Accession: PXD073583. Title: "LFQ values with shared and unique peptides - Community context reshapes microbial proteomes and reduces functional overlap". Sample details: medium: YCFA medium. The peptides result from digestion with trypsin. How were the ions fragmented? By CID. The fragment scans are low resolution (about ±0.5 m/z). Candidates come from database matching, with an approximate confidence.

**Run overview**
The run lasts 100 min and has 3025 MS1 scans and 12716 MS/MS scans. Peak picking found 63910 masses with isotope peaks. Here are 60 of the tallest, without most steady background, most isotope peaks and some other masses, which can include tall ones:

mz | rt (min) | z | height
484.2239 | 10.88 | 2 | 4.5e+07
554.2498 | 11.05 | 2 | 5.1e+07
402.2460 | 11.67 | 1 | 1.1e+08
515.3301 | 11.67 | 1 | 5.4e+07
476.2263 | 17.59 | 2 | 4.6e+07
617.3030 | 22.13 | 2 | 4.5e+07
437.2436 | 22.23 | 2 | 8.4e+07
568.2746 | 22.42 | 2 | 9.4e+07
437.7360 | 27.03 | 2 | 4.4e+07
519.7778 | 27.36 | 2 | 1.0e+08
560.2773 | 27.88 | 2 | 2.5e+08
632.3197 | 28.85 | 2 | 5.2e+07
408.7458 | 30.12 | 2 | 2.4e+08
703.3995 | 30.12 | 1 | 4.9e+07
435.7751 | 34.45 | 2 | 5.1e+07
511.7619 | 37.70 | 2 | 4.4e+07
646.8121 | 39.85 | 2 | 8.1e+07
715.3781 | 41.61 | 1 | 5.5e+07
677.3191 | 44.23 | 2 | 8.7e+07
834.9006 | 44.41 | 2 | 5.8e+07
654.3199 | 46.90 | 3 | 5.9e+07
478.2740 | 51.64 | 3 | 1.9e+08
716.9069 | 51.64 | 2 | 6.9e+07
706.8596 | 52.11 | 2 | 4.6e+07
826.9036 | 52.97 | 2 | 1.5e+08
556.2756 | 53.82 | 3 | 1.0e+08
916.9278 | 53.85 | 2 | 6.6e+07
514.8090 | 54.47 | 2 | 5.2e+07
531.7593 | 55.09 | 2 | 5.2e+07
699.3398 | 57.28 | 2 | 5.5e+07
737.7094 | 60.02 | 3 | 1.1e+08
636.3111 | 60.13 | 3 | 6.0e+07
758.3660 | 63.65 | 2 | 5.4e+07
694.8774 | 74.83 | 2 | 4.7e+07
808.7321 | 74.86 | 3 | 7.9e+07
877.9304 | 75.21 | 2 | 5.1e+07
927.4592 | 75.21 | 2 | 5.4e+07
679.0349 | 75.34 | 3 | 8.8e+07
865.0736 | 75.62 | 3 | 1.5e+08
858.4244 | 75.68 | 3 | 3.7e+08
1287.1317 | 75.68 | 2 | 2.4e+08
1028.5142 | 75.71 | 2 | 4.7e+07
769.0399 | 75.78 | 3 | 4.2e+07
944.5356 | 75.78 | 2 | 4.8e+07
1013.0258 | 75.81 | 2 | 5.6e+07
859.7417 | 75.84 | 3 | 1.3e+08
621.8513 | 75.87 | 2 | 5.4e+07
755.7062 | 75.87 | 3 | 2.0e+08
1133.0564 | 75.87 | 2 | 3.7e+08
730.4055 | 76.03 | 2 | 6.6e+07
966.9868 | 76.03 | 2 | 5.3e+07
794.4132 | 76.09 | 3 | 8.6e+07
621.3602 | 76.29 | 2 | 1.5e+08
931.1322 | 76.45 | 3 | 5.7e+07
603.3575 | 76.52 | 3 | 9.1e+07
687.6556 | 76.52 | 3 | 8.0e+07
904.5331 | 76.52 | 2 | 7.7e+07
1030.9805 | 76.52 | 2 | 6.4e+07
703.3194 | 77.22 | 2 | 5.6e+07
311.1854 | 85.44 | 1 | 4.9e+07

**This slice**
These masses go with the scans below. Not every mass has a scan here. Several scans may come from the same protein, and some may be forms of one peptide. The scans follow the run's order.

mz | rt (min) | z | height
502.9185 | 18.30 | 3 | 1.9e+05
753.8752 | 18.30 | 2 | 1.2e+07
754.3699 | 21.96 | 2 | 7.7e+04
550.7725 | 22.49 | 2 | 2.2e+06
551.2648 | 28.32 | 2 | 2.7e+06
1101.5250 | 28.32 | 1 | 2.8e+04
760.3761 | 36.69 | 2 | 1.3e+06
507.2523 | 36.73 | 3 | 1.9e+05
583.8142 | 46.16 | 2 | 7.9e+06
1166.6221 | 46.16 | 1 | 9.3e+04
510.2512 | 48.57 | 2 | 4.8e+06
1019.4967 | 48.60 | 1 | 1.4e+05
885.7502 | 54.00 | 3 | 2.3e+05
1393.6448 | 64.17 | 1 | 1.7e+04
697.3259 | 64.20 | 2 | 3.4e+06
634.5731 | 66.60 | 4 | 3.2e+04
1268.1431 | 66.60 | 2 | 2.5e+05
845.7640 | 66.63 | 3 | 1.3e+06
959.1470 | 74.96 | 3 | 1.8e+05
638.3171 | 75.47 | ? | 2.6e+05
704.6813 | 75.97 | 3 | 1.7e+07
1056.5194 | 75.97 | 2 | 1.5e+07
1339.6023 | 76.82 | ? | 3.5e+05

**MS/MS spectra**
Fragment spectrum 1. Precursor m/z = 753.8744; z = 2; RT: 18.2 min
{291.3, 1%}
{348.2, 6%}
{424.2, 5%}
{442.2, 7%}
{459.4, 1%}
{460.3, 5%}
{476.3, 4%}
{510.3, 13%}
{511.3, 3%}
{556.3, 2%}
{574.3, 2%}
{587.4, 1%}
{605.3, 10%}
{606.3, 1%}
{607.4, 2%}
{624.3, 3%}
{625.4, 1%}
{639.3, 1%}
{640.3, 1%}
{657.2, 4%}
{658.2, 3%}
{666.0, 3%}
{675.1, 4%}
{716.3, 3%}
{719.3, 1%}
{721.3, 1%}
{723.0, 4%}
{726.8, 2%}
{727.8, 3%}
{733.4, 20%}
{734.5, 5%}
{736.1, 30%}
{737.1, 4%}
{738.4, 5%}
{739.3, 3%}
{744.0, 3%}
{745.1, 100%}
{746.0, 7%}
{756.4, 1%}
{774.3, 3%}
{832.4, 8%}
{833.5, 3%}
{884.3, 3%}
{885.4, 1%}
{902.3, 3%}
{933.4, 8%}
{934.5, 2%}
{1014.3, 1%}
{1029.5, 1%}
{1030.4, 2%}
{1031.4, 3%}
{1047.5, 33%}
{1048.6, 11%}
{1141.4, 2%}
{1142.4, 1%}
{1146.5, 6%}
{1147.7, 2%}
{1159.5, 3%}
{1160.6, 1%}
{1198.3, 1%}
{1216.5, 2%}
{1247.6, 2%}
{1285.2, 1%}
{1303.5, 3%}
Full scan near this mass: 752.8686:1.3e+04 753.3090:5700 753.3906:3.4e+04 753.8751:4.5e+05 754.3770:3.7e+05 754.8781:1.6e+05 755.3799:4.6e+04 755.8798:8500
Possible peptides:
* TGTTVNTVQEQGSGK 99%
Source protein: Listeria/Bacterioides repeat-containing protein (SAMN02745229_03511, A0A1M6DFM6, Butyrivibrio fibrisolvens)
Interpreted peaks: y4 at 348.2, b5-H2O at 442.2, b5 at 460.3, y5 at 476.3, b6-H2O at 556.3, y6 at 605.3, y6 isotope at 606.3, y12++ at 624.3, y7-NH3 at 716.3, y7 at 733.4, y7 isotope at 734.5, precursor-H2O++ at 745.1, b8-H2O at 756.4, b8 at 774.3, y8 at 832.4, y8 isotope at 833.5, b9 at 902.3, y9 at 933.4, y9 isotope at 934.5, b10 at 1031.4, y10 at 1047.5, y10 isotope at 1048.6, y11 at 1146.5, y11 isotope at 1147.7, b11 at 1159.5, b11 isotope at 1160.6, y12 at 1247.6

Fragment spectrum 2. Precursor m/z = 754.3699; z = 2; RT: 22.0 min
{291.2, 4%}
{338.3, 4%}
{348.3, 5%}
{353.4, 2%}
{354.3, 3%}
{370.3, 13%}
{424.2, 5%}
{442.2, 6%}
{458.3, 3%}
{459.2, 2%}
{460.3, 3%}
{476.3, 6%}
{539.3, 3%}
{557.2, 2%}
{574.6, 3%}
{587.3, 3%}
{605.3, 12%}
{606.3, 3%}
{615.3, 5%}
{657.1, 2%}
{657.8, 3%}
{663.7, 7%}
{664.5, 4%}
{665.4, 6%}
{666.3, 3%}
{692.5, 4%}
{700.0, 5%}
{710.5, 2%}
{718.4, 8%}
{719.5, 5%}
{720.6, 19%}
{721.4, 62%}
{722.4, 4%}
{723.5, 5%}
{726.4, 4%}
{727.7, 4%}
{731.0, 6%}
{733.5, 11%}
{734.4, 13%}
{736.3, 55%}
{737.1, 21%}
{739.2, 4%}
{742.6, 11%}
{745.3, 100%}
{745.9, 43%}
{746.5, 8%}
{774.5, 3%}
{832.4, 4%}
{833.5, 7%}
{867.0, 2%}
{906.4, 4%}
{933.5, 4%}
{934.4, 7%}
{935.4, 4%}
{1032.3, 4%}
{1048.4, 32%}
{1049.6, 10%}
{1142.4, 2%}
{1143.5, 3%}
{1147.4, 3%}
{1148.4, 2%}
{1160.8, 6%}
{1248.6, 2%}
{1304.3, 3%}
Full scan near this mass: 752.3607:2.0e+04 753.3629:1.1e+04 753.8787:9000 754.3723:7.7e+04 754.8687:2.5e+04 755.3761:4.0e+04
Compared with scan 1, this peptide measures about 0.99 Da heavier. Recurring here: that scan's b5, b8, y4, y5 and y6.
Possible peptides:
* TGTTVNTVQ[+0.9840]EQGSGK 98%
Source protein: Listeria/Bacterioides repeat-containing protein (SAMN02745229_03511, A0A1M6DFM6, Butyrivibrio fibrisolvens)
Interpreted peaks: y3 at 291.2, y4 at 348.3, b5-H2O at 442.2, y5-H2O at 458.3, b5 at 460.3, y5 at 476.3, b6-NH3 at 557.2, y6-H2O at 587.3, y6 at 605.3, y6 isotope at 606.3, y7 at 734.4, precursor-H2O++ at 745.3, b8 at 774.5, y8 at 833.5, y9 at 934.4, y9 isotope at 935.4, y10 at 1048.4, y10 isotope at 1049.6, b11 at 1160.8, y12 at 1248.6

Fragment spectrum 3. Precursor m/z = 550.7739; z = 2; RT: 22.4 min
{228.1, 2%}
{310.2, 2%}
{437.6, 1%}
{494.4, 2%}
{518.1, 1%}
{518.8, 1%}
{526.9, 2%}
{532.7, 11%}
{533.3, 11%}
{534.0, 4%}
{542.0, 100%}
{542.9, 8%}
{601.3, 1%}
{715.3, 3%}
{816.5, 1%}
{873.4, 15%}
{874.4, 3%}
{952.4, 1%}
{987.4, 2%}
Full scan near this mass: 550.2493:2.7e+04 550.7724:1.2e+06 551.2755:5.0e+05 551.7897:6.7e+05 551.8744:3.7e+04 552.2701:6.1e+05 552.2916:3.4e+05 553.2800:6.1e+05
Possible peptides:
* INGTNYQYK 99%
Source protein: Listeria/Bacterioides repeat-containing protein (SAMN02745229_03511, A0A1M6DFM6, Butyrivibrio fibrisolvens)
Interpreted peaks: b2 at 228.1, y2 at 310.2, y8++ at 494.4, precursor-H2O++ at 542.0, y4 at 601.3, y5 at 715.3, y7 at 873.4, y7 isotope at 874.4

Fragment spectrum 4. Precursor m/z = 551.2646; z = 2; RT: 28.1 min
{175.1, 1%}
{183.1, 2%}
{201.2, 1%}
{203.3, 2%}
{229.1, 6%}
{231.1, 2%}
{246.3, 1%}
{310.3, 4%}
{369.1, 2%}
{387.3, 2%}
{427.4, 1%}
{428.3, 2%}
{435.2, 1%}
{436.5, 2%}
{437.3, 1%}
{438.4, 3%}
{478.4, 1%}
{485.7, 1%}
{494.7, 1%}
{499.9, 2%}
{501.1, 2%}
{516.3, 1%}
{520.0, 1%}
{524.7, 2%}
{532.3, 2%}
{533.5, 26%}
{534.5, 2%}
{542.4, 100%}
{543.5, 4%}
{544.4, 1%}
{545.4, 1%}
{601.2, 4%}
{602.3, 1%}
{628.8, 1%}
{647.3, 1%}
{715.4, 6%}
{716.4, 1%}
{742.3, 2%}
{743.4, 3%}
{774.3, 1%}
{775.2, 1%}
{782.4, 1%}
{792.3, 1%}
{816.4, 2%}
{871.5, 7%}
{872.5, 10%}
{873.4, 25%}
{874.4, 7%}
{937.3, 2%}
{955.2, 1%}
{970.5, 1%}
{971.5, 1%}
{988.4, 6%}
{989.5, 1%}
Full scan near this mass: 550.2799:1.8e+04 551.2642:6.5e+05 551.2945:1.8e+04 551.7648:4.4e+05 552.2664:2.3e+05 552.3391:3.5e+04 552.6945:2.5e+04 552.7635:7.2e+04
Compared with scan 3, the neutral mass is about 0.98 Da heavier. The peaks in common include that scan's y2, y4, y5 and y7.
Possible peptides:
* IN[+0.9840]GTNYQYK 99%
Source protein: Listeria/Bacterioides repeat-containing protein (SAMN02745229_03511, A0A1M6DFM6, Butyrivibrio fibrisolvens)
Interpreted peaks: b2 at 229.1, y2 at 310.3, y3 at 438.4, precursor-H2O++ at 542.4, y4 at 601.2, y4 isotope at 602.3, y5 at 715.4, y5 isotope at 716.4, y7 at 873.4, y7 isotope at 874.4, b8-H2O at 937.3, y8 at 988.4, y8 isotope at 989.5

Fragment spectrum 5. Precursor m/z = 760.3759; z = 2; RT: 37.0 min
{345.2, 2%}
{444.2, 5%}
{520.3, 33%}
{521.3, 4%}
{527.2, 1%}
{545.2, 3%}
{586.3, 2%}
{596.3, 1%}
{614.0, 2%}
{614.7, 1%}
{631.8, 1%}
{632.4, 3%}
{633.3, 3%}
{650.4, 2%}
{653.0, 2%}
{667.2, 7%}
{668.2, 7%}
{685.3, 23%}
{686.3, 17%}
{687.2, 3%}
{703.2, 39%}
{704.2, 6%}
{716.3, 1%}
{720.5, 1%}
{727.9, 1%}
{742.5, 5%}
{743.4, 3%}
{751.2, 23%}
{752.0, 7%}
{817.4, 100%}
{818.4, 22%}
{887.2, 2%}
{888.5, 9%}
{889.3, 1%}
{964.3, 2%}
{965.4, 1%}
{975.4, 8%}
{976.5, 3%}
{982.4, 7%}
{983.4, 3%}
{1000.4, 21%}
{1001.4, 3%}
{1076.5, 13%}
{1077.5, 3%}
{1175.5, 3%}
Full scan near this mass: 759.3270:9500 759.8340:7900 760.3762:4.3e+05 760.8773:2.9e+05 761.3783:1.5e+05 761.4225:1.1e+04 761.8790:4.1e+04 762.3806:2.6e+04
Possible peptides:
* TNEVTSAPSLPM[+15.9949]TR 99%
Source protein: Listeria/Bacterioides repeat-containing protein (SAMN02745229_03511, A0A1M6DFM6, Butyrivibrio fibrisolvens)
Interpreted peaks: b3 at 345.2, b4 at 444.2, y4 at 520.3, y4 isotope at 521.3, b5 at 545.2, b6 at 632.4, y5 at 633.3, y12++ at 653.0, b7-H2O at 685.3, b7 at 703.2, b7 isotope at 704.2, precursor-H2O++ at 751.2, y7 at 817.4, y7 isotope at 818.4, y8 at 888.5, y8 isotope at 889.3, y9 at 975.4, y9 isotope at 976.5, b10-H2O at 982.4, b10 at 1000.4, b10 isotope at 1001.4, y10 at 1076.5, y10 isotope at 1077.5, y11 at 1175.5

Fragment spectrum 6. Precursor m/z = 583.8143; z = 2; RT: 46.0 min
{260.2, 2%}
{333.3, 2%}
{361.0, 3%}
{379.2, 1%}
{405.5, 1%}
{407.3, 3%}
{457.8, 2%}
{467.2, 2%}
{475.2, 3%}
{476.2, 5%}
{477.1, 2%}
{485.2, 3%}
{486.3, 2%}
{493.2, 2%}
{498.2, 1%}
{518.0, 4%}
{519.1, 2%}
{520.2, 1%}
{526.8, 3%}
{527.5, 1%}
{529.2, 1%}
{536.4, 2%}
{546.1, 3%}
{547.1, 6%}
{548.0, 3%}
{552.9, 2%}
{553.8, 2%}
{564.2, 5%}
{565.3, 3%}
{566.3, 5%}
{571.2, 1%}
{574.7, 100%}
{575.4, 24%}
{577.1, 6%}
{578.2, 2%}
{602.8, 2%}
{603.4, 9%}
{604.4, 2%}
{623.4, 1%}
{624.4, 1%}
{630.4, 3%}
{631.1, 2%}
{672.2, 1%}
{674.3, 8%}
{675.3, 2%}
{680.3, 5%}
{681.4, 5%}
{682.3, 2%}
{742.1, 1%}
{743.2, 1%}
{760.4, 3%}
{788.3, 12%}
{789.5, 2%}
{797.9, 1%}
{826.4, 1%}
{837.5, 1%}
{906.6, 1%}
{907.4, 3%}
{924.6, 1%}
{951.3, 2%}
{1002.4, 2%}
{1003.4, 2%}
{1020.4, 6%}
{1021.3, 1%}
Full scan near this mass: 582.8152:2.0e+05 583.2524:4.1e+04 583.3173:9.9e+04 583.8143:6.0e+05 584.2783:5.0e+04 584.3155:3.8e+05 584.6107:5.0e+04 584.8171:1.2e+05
Possible peptides:
* GGTYNAPVFLK 99%
Source protein: Listeria/Bacterioides repeat-containing protein (SAMN02745229_03511, A0A1M6DFM6, Butyrivibrio fibrisolvens)
Interpreted peaks: y2 at 260.2, b4-H2O at 361.0, y3 at 407.3, b5-H2O at 475.2, b5 at 493.2, y9++ at 526.8, b6-H2O at 546.1, b6-NH3 at 547.1, b6-NH3 isotope at 548.0, b6 at 564.2, precursor-H2O++ at 574.7, y5 at 603.4, y5 isotope at 604.4, y6 at 674.3, y6 isotope at 675.3, b8 at 760.4, y7 at 788.3, y7 isotope at 789.5, b9 at 907.4, b10-NH3 at 1003.4, b10 at 1020.4, b10 isotope at 1021.3

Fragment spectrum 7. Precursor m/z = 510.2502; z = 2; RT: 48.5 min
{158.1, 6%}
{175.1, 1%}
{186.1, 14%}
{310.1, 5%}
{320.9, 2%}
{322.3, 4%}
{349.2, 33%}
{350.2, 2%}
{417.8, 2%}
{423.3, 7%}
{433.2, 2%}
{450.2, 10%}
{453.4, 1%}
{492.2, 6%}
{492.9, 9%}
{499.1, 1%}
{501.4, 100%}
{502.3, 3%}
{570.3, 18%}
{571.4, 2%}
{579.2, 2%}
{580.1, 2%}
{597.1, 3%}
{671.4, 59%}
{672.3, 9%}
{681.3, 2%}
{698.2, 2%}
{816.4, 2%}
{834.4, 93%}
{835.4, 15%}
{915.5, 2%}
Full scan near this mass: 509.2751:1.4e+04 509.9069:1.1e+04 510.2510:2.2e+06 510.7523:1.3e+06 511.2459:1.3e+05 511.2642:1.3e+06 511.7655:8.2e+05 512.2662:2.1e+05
Possible peptides:
* NAYTFTFR 99%
Source protein: Listeria/Bacterioides repeat-containing protein (SAMN02745229_03511, A0A1M6DFM6, Butyrivibrio fibrisolvens)
Interpreted peaks: y1 at 175.1, b2 at 186.1, y2 at 322.3, b3 at 349.2, b3 isotope at 350.2, y3 at 423.3, b4-NH3 at 433.2, b4 at 450.2, precursor-H2O++ at 501.4, y4 at 570.3, y4 isotope at 571.4, b5 at 597.1, y5 at 671.4, y5 isotope at 672.3, b6-NH3 at 681.3, y6-H2O at 816.4, y6 at 834.4, y6 isotope at 835.4

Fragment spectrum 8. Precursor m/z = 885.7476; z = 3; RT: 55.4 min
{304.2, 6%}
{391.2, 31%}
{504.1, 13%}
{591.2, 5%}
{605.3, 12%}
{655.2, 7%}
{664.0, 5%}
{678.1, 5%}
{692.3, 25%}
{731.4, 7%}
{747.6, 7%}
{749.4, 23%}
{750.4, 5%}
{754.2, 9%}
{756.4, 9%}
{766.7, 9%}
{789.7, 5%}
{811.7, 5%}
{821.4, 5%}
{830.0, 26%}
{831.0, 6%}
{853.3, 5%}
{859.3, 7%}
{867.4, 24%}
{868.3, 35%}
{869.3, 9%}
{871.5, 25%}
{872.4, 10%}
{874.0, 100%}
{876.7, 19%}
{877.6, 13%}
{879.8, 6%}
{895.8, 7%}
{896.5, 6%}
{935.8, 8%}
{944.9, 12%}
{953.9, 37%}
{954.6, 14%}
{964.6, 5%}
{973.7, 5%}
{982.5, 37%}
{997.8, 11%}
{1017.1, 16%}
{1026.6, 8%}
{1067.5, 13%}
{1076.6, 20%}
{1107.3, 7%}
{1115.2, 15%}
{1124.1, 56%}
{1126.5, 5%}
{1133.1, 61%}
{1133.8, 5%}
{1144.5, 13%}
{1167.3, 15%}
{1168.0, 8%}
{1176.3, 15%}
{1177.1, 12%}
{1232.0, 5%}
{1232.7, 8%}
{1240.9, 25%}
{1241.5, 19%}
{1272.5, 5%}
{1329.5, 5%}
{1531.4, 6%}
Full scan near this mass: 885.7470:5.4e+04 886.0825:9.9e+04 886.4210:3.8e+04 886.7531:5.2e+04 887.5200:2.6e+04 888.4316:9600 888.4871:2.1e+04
Possible peptides:
* ANADAHAADSTVTTGQFTFGSTISER 99%
Source protein: Listeria/Bacterioides repeat-containing protein (SAMN02745229_03511, A0A1M6DFM6, Butyrivibrio fibrisolvens)
Interpreted peaks: y2 at 304.2, y3 at 391.2, y4 at 504.1, y5 at 605.3, b14++ at 664.0, y6 at 692.3, y7-H2O at 731.4, y7 at 749.4, y7 isotope at 750.4, b16++ at 756.4, y14++ at 766.7, b17++ at 830.0, b18-H2O++ at 871.5, precursor-H2O+++ at 879.8, b19-H2O++ at 944.9, b19++ at 953.9, b20++ at 982.5, b21-H2O++ at 1017.1, b22-H2O++ at 1067.5, b22++ at 1076.6, b23-H2O++ at 1124.1, y10-H2O at 1126.5, b23++ at 1133.1, y10 at 1144.5, b24++ at 1176.3, b25++ at 1240.9, y11 at 1272.5, y12 at 1329.5

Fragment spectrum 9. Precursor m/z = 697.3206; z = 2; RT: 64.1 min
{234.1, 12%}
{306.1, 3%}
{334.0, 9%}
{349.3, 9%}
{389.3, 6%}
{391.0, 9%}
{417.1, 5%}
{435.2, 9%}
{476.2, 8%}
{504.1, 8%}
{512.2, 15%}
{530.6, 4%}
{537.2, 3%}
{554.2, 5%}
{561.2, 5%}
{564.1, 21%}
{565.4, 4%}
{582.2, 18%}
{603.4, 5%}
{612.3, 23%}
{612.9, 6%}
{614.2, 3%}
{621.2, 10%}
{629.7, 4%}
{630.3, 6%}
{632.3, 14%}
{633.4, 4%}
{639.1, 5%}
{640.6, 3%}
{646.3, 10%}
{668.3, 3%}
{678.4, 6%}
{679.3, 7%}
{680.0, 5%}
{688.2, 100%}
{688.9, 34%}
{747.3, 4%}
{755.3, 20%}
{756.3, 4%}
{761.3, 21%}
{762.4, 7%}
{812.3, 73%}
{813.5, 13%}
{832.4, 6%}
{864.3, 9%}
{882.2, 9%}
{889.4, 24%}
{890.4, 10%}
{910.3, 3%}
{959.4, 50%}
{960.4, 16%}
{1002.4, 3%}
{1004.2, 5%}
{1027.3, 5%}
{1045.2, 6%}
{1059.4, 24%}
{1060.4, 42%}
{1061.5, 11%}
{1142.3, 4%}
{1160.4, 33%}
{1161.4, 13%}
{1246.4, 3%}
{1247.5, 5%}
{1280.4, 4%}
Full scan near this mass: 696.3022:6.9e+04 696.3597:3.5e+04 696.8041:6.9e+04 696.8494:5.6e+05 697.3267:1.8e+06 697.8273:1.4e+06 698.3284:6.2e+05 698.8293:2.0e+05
Possible peptides:
* LGYTFGGWYDSK 90%
Source protein: Listeria/Bacterioides repeat-containing protein (SAMN02745229_03511, A0A1M6DFM6, Butyrivibrio fibrisolvens)
Interpreted peaks: y2 at 234.1, a3 at 306.1, b3 at 334.0, y3 at 349.3, b4-H2O at 417.1, b4 at 435.2, y4 at 512.2, b5-H2O at 564.1, b5 at 582.2, y10++ at 612.3, b6-H2O at 621.2, b7-H2O at 678.4, b7-NH3 at 679.3, precursor-H2O++ at 688.2, y6 at 755.3, y6 isotope at 756.3, y7 at 812.3, y7 isotope at 813.5, y8 at 959.4, y8 isotope at 960.4, y9 at 1060.4, y9 isotope at 1061.5, b10 at 1160.4, b10 isotope at 1161.4, b11 at 1247.5, y11 at 1280.4

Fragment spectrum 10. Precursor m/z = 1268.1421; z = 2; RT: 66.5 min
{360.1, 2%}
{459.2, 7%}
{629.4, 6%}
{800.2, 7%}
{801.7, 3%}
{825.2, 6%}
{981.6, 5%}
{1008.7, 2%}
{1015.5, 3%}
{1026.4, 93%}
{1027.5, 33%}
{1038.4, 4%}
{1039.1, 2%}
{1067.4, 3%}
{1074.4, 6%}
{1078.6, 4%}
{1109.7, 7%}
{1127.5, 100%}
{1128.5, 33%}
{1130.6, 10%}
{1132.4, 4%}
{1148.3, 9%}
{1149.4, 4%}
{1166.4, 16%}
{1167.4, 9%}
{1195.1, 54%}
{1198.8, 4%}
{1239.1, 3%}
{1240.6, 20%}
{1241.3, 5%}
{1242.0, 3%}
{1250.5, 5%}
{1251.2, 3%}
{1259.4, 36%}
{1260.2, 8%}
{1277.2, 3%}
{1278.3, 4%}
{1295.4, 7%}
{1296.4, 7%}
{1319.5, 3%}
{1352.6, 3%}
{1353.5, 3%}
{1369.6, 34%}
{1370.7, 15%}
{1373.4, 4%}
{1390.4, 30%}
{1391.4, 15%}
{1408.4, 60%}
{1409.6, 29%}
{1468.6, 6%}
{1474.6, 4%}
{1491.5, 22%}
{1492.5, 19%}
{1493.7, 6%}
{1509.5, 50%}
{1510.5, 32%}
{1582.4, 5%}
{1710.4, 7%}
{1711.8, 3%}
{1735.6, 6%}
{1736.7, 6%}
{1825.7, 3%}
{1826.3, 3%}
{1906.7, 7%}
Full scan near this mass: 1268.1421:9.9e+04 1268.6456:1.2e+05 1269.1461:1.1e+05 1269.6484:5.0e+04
Possible peptides:
* GFALASYDQNVEITPEGNAVVNVK 99%
Source protein: Listeria/Bacterioides repeat-containing protein (SAMN02745229_03511, A0A1M6DFM6, Butyrivibrio fibrisolvens)
Interpreted peaks: y3 at 360.1, y4 at 459.2, y6 at 629.4, y8 at 800.2, b8 at 825.2, y10 at 1026.4, y10 isotope at 1027.5, y19++ at 1038.4, b10 at 1067.4, y11 at 1127.5, y11 isotope at 1128.5, y21++ at 1130.6, b11-H2O at 1148.3, b11 at 1166.4, b11 isotope at 1167.4, y12 at 1240.6, precursor-H2O++ at 1259.4, b12 at 1295.4, b12 isotope at 1296.4, y13-NH3 at 1352.6, y13-NH3 isotope at 1353.5, y13 at 1369.6, y13 isotope at 1370.7, b13 at 1408.4, b13 isotope at 1409.6, y14 at 1468.6, b14-H2O at 1491.5, b14-H2O isotope at 1492.5, b14 at 1509.5, b14 isotope at 1510.5, b16 at 1735.6, b16 isotope at 1736.7, y17 at 1825.7, b18 at 1906.7

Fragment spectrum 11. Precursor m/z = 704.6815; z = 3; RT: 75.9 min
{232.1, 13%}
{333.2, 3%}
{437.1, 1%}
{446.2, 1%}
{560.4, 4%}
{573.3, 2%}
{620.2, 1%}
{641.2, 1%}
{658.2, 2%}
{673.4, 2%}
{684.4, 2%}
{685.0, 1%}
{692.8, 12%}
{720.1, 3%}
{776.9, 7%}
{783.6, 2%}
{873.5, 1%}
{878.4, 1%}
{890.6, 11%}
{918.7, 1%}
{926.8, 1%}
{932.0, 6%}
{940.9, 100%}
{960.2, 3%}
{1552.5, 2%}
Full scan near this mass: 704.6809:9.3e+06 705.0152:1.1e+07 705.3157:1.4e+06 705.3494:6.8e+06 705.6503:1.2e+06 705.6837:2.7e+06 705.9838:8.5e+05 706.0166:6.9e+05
Possible peptides:
* QDITAEGYDFVEAINLTGR 90%
Source protein: Listeria/Bacterioides repeat-containing protein (SAMN02745229_03511, A0A1M6DFM6, Butyrivibrio fibrisolvens)
Interpreted peaks: y2 at 232.1, y3 at 333.2, y4 at 446.2, b6 at 658.2, y6 at 673.4, b13++ at 720.1, b14++ at 776.9, y8 at 873.5, b8 at 878.4, b16++ at 890.6, b17-H2O++ at 932.0, b17++ at 940.9, b14 at 1552.5

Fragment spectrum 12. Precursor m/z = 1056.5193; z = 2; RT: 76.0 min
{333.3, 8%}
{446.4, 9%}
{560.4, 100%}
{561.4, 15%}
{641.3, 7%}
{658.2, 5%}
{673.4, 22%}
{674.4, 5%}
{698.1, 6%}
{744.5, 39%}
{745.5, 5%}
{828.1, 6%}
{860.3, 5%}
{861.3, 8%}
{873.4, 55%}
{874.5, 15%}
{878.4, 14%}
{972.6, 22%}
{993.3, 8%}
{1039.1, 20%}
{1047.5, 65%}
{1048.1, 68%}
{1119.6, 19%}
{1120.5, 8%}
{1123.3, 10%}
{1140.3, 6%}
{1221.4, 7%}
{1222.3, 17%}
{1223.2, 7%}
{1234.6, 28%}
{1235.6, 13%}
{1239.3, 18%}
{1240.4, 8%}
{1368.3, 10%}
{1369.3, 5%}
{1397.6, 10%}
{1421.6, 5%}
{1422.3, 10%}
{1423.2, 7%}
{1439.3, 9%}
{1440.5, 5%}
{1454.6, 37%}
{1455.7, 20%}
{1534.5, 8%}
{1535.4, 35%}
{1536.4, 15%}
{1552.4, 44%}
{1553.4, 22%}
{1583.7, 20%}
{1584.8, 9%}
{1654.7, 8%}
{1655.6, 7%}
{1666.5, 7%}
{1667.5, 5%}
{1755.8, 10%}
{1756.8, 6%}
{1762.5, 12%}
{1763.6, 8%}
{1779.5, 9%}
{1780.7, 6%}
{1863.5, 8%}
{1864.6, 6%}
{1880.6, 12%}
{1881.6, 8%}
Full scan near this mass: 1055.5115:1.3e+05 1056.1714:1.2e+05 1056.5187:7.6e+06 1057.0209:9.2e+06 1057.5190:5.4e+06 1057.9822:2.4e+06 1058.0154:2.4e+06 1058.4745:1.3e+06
Same neutral mass as scan 11, in a different charge state and at about the same time. Recurring here: that scan's b6, b8, b14, y3, y4, y6 and y8.
Possible peptides:
* QDITAEGYDFVEAINLTGR 99%
Source protein: Listeria/Bacterioides repeat-containing protein (SAMN02745229_03511, A0A1M6DFM6, Butyrivibrio fibrisolvens)
Interpreted peaks: y3 at 333.3, y4 at 446.4, y5 at 560.4, y5 isotope at 561.4, b6-NH3 at 641.3, b6 at 658.2, y6 at 673.4, y6 isotope at 674.4, b7-NH3 at 698.1, y7 at 744.5, y7 isotope at 745.5, y15++ at 828.1, b8-H2O at 860.3, b8-NH3 at 861.3, y8 at 873.4, y8 isotope at 874.5, b8 at 878.4, y9 at 972.6, b9 at 993.3, precursor-H2O++ at 1047.5, y10 at 1119.6, y10 isotope at 1120.5, b10-NH3 at 1123.3, b10 at 1140.3, b11-H2O at 1221.4, y11 at 1234.6, y11 isotope at 1235.6, b11 at 1239.3, b11 isotope at 1240.4, y12 at 1397.6, b13-H2O at 1421.6, b13 at 1439.3, b13 isotope at 1440.5, y13 at 1454.6, y13 isotope at 1455.7, b14-H2O at 1534.5, b14 at 1552.4, b14 isotope at 1553.4, y14 at 1583.7, y14 isotope at 1584.8, y15 at 1654.7, y15 isotope at 1655.6, b15 at 1666.5, b15 isotope at 1667.5, y16 at 1755.8, y16 isotope at 1756.8

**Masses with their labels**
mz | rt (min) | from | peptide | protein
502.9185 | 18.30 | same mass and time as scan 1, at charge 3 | TGTTVNTVQEQGSGK | Listeria/Bacterioides repeat-containing protein (A0A1M6DFM6)
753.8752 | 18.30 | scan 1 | TGTTVNTVQEQGSGK | Listeria/Bacterioides repeat-containing protein (A0A1M6DFM6)
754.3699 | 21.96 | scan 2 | TGTTVNTVQ[+0.9840]EQGSGK | Listeria/Bacterioides repeat-containing protein (A0A1M6DFM6)
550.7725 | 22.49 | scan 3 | INGTNYQYK | Listeria/Bacterioides repeat-containing protein (A0A1M6DFM6)
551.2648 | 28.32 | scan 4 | IN[+0.9840]GTNYQYK | Listeria/Bacterioides repeat-containing protein (A0A1M6DFM6)
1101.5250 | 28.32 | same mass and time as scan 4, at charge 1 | IN[+0.9840]GTNYQYK | Listeria/Bacterioides repeat-containing protein (A0A1M6DFM6)
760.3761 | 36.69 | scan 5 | TNEVTSAPSLPM[+15.9949]TR | Listeria/Bacterioides repeat-containing protein (A0A1M6DFM6)
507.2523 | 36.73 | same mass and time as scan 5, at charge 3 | TNEVTSAPSLPM[+15.9949]TR | Listeria/Bacterioides repeat-containing protein (A0A1M6DFM6)
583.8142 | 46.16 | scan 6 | GGTYNAPVFLK | Listeria/Bacterioides repeat-containing protein (A0A1M6DFM6)
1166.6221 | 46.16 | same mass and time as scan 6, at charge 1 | GGTYNAPVFLK | Listeria/Bacterioides repeat-containing protein (A0A1M6DFM6)
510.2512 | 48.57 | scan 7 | NAYTFTFR | Listeria/Bacterioides repeat-containing protein (A0A1M6DFM6)
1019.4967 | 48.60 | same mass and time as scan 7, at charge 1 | NAYTFTFR | Listeria/Bacterioides repeat-containing protein (A0A1M6DFM6)
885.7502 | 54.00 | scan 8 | ANADAHAADSTVTTGQFTFGSTISER | Listeria/Bacterioides repeat-containing protein (A0A1M6DFM6)
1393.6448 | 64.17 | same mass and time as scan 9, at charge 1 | LGYTFGGWYDSK | Listeria/Bacterioides repeat-containing protein (A0A1M6DFM6)
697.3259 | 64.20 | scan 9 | LGYTFGGWYDSK | Listeria/Bacterioides repeat-containing protein (A0A1M6DFM6)
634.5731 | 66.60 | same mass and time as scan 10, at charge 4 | GFALASYDQNVEITPEGNAVVNVK | Listeria/Bacterioides repeat-containing protein (A0A1M6DFM6)
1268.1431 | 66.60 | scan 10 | GFALASYDQNVEITPEGNAVVNVK | Listeria/Bacterioides repeat-containing protein (A0A1M6DFM6)
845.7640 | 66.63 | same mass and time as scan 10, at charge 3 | GFALASYDQNVEITPEGNAVVNVK | Listeria/Bacterioides repeat-containing protein (A0A1M6DFM6)
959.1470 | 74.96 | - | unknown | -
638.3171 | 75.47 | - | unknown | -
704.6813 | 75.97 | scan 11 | QDITAEGYDFVEAINLTGR | Listeria/Bacterioides repeat-containing protein (A0A1M6DFM6)
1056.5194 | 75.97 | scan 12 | QDITAEGYDFVEAINLTGR | Listeria/Bacterioides repeat-containing protein (A0A1M6DFM6)
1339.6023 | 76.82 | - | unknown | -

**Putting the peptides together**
- Scans 1, 2, 3, 4, 5, 6, 7, 8, 9, 10, 11 and 12: 9 peptides of Listeria/Bacterioides repeat-containing protein (SAMN02745229_03511, A0A1M6DFM6, Butyrivibrio fibrisolvens). These scans cover residues 751-813, 835-868, 874-906 and 910-917 of its 1639 residues.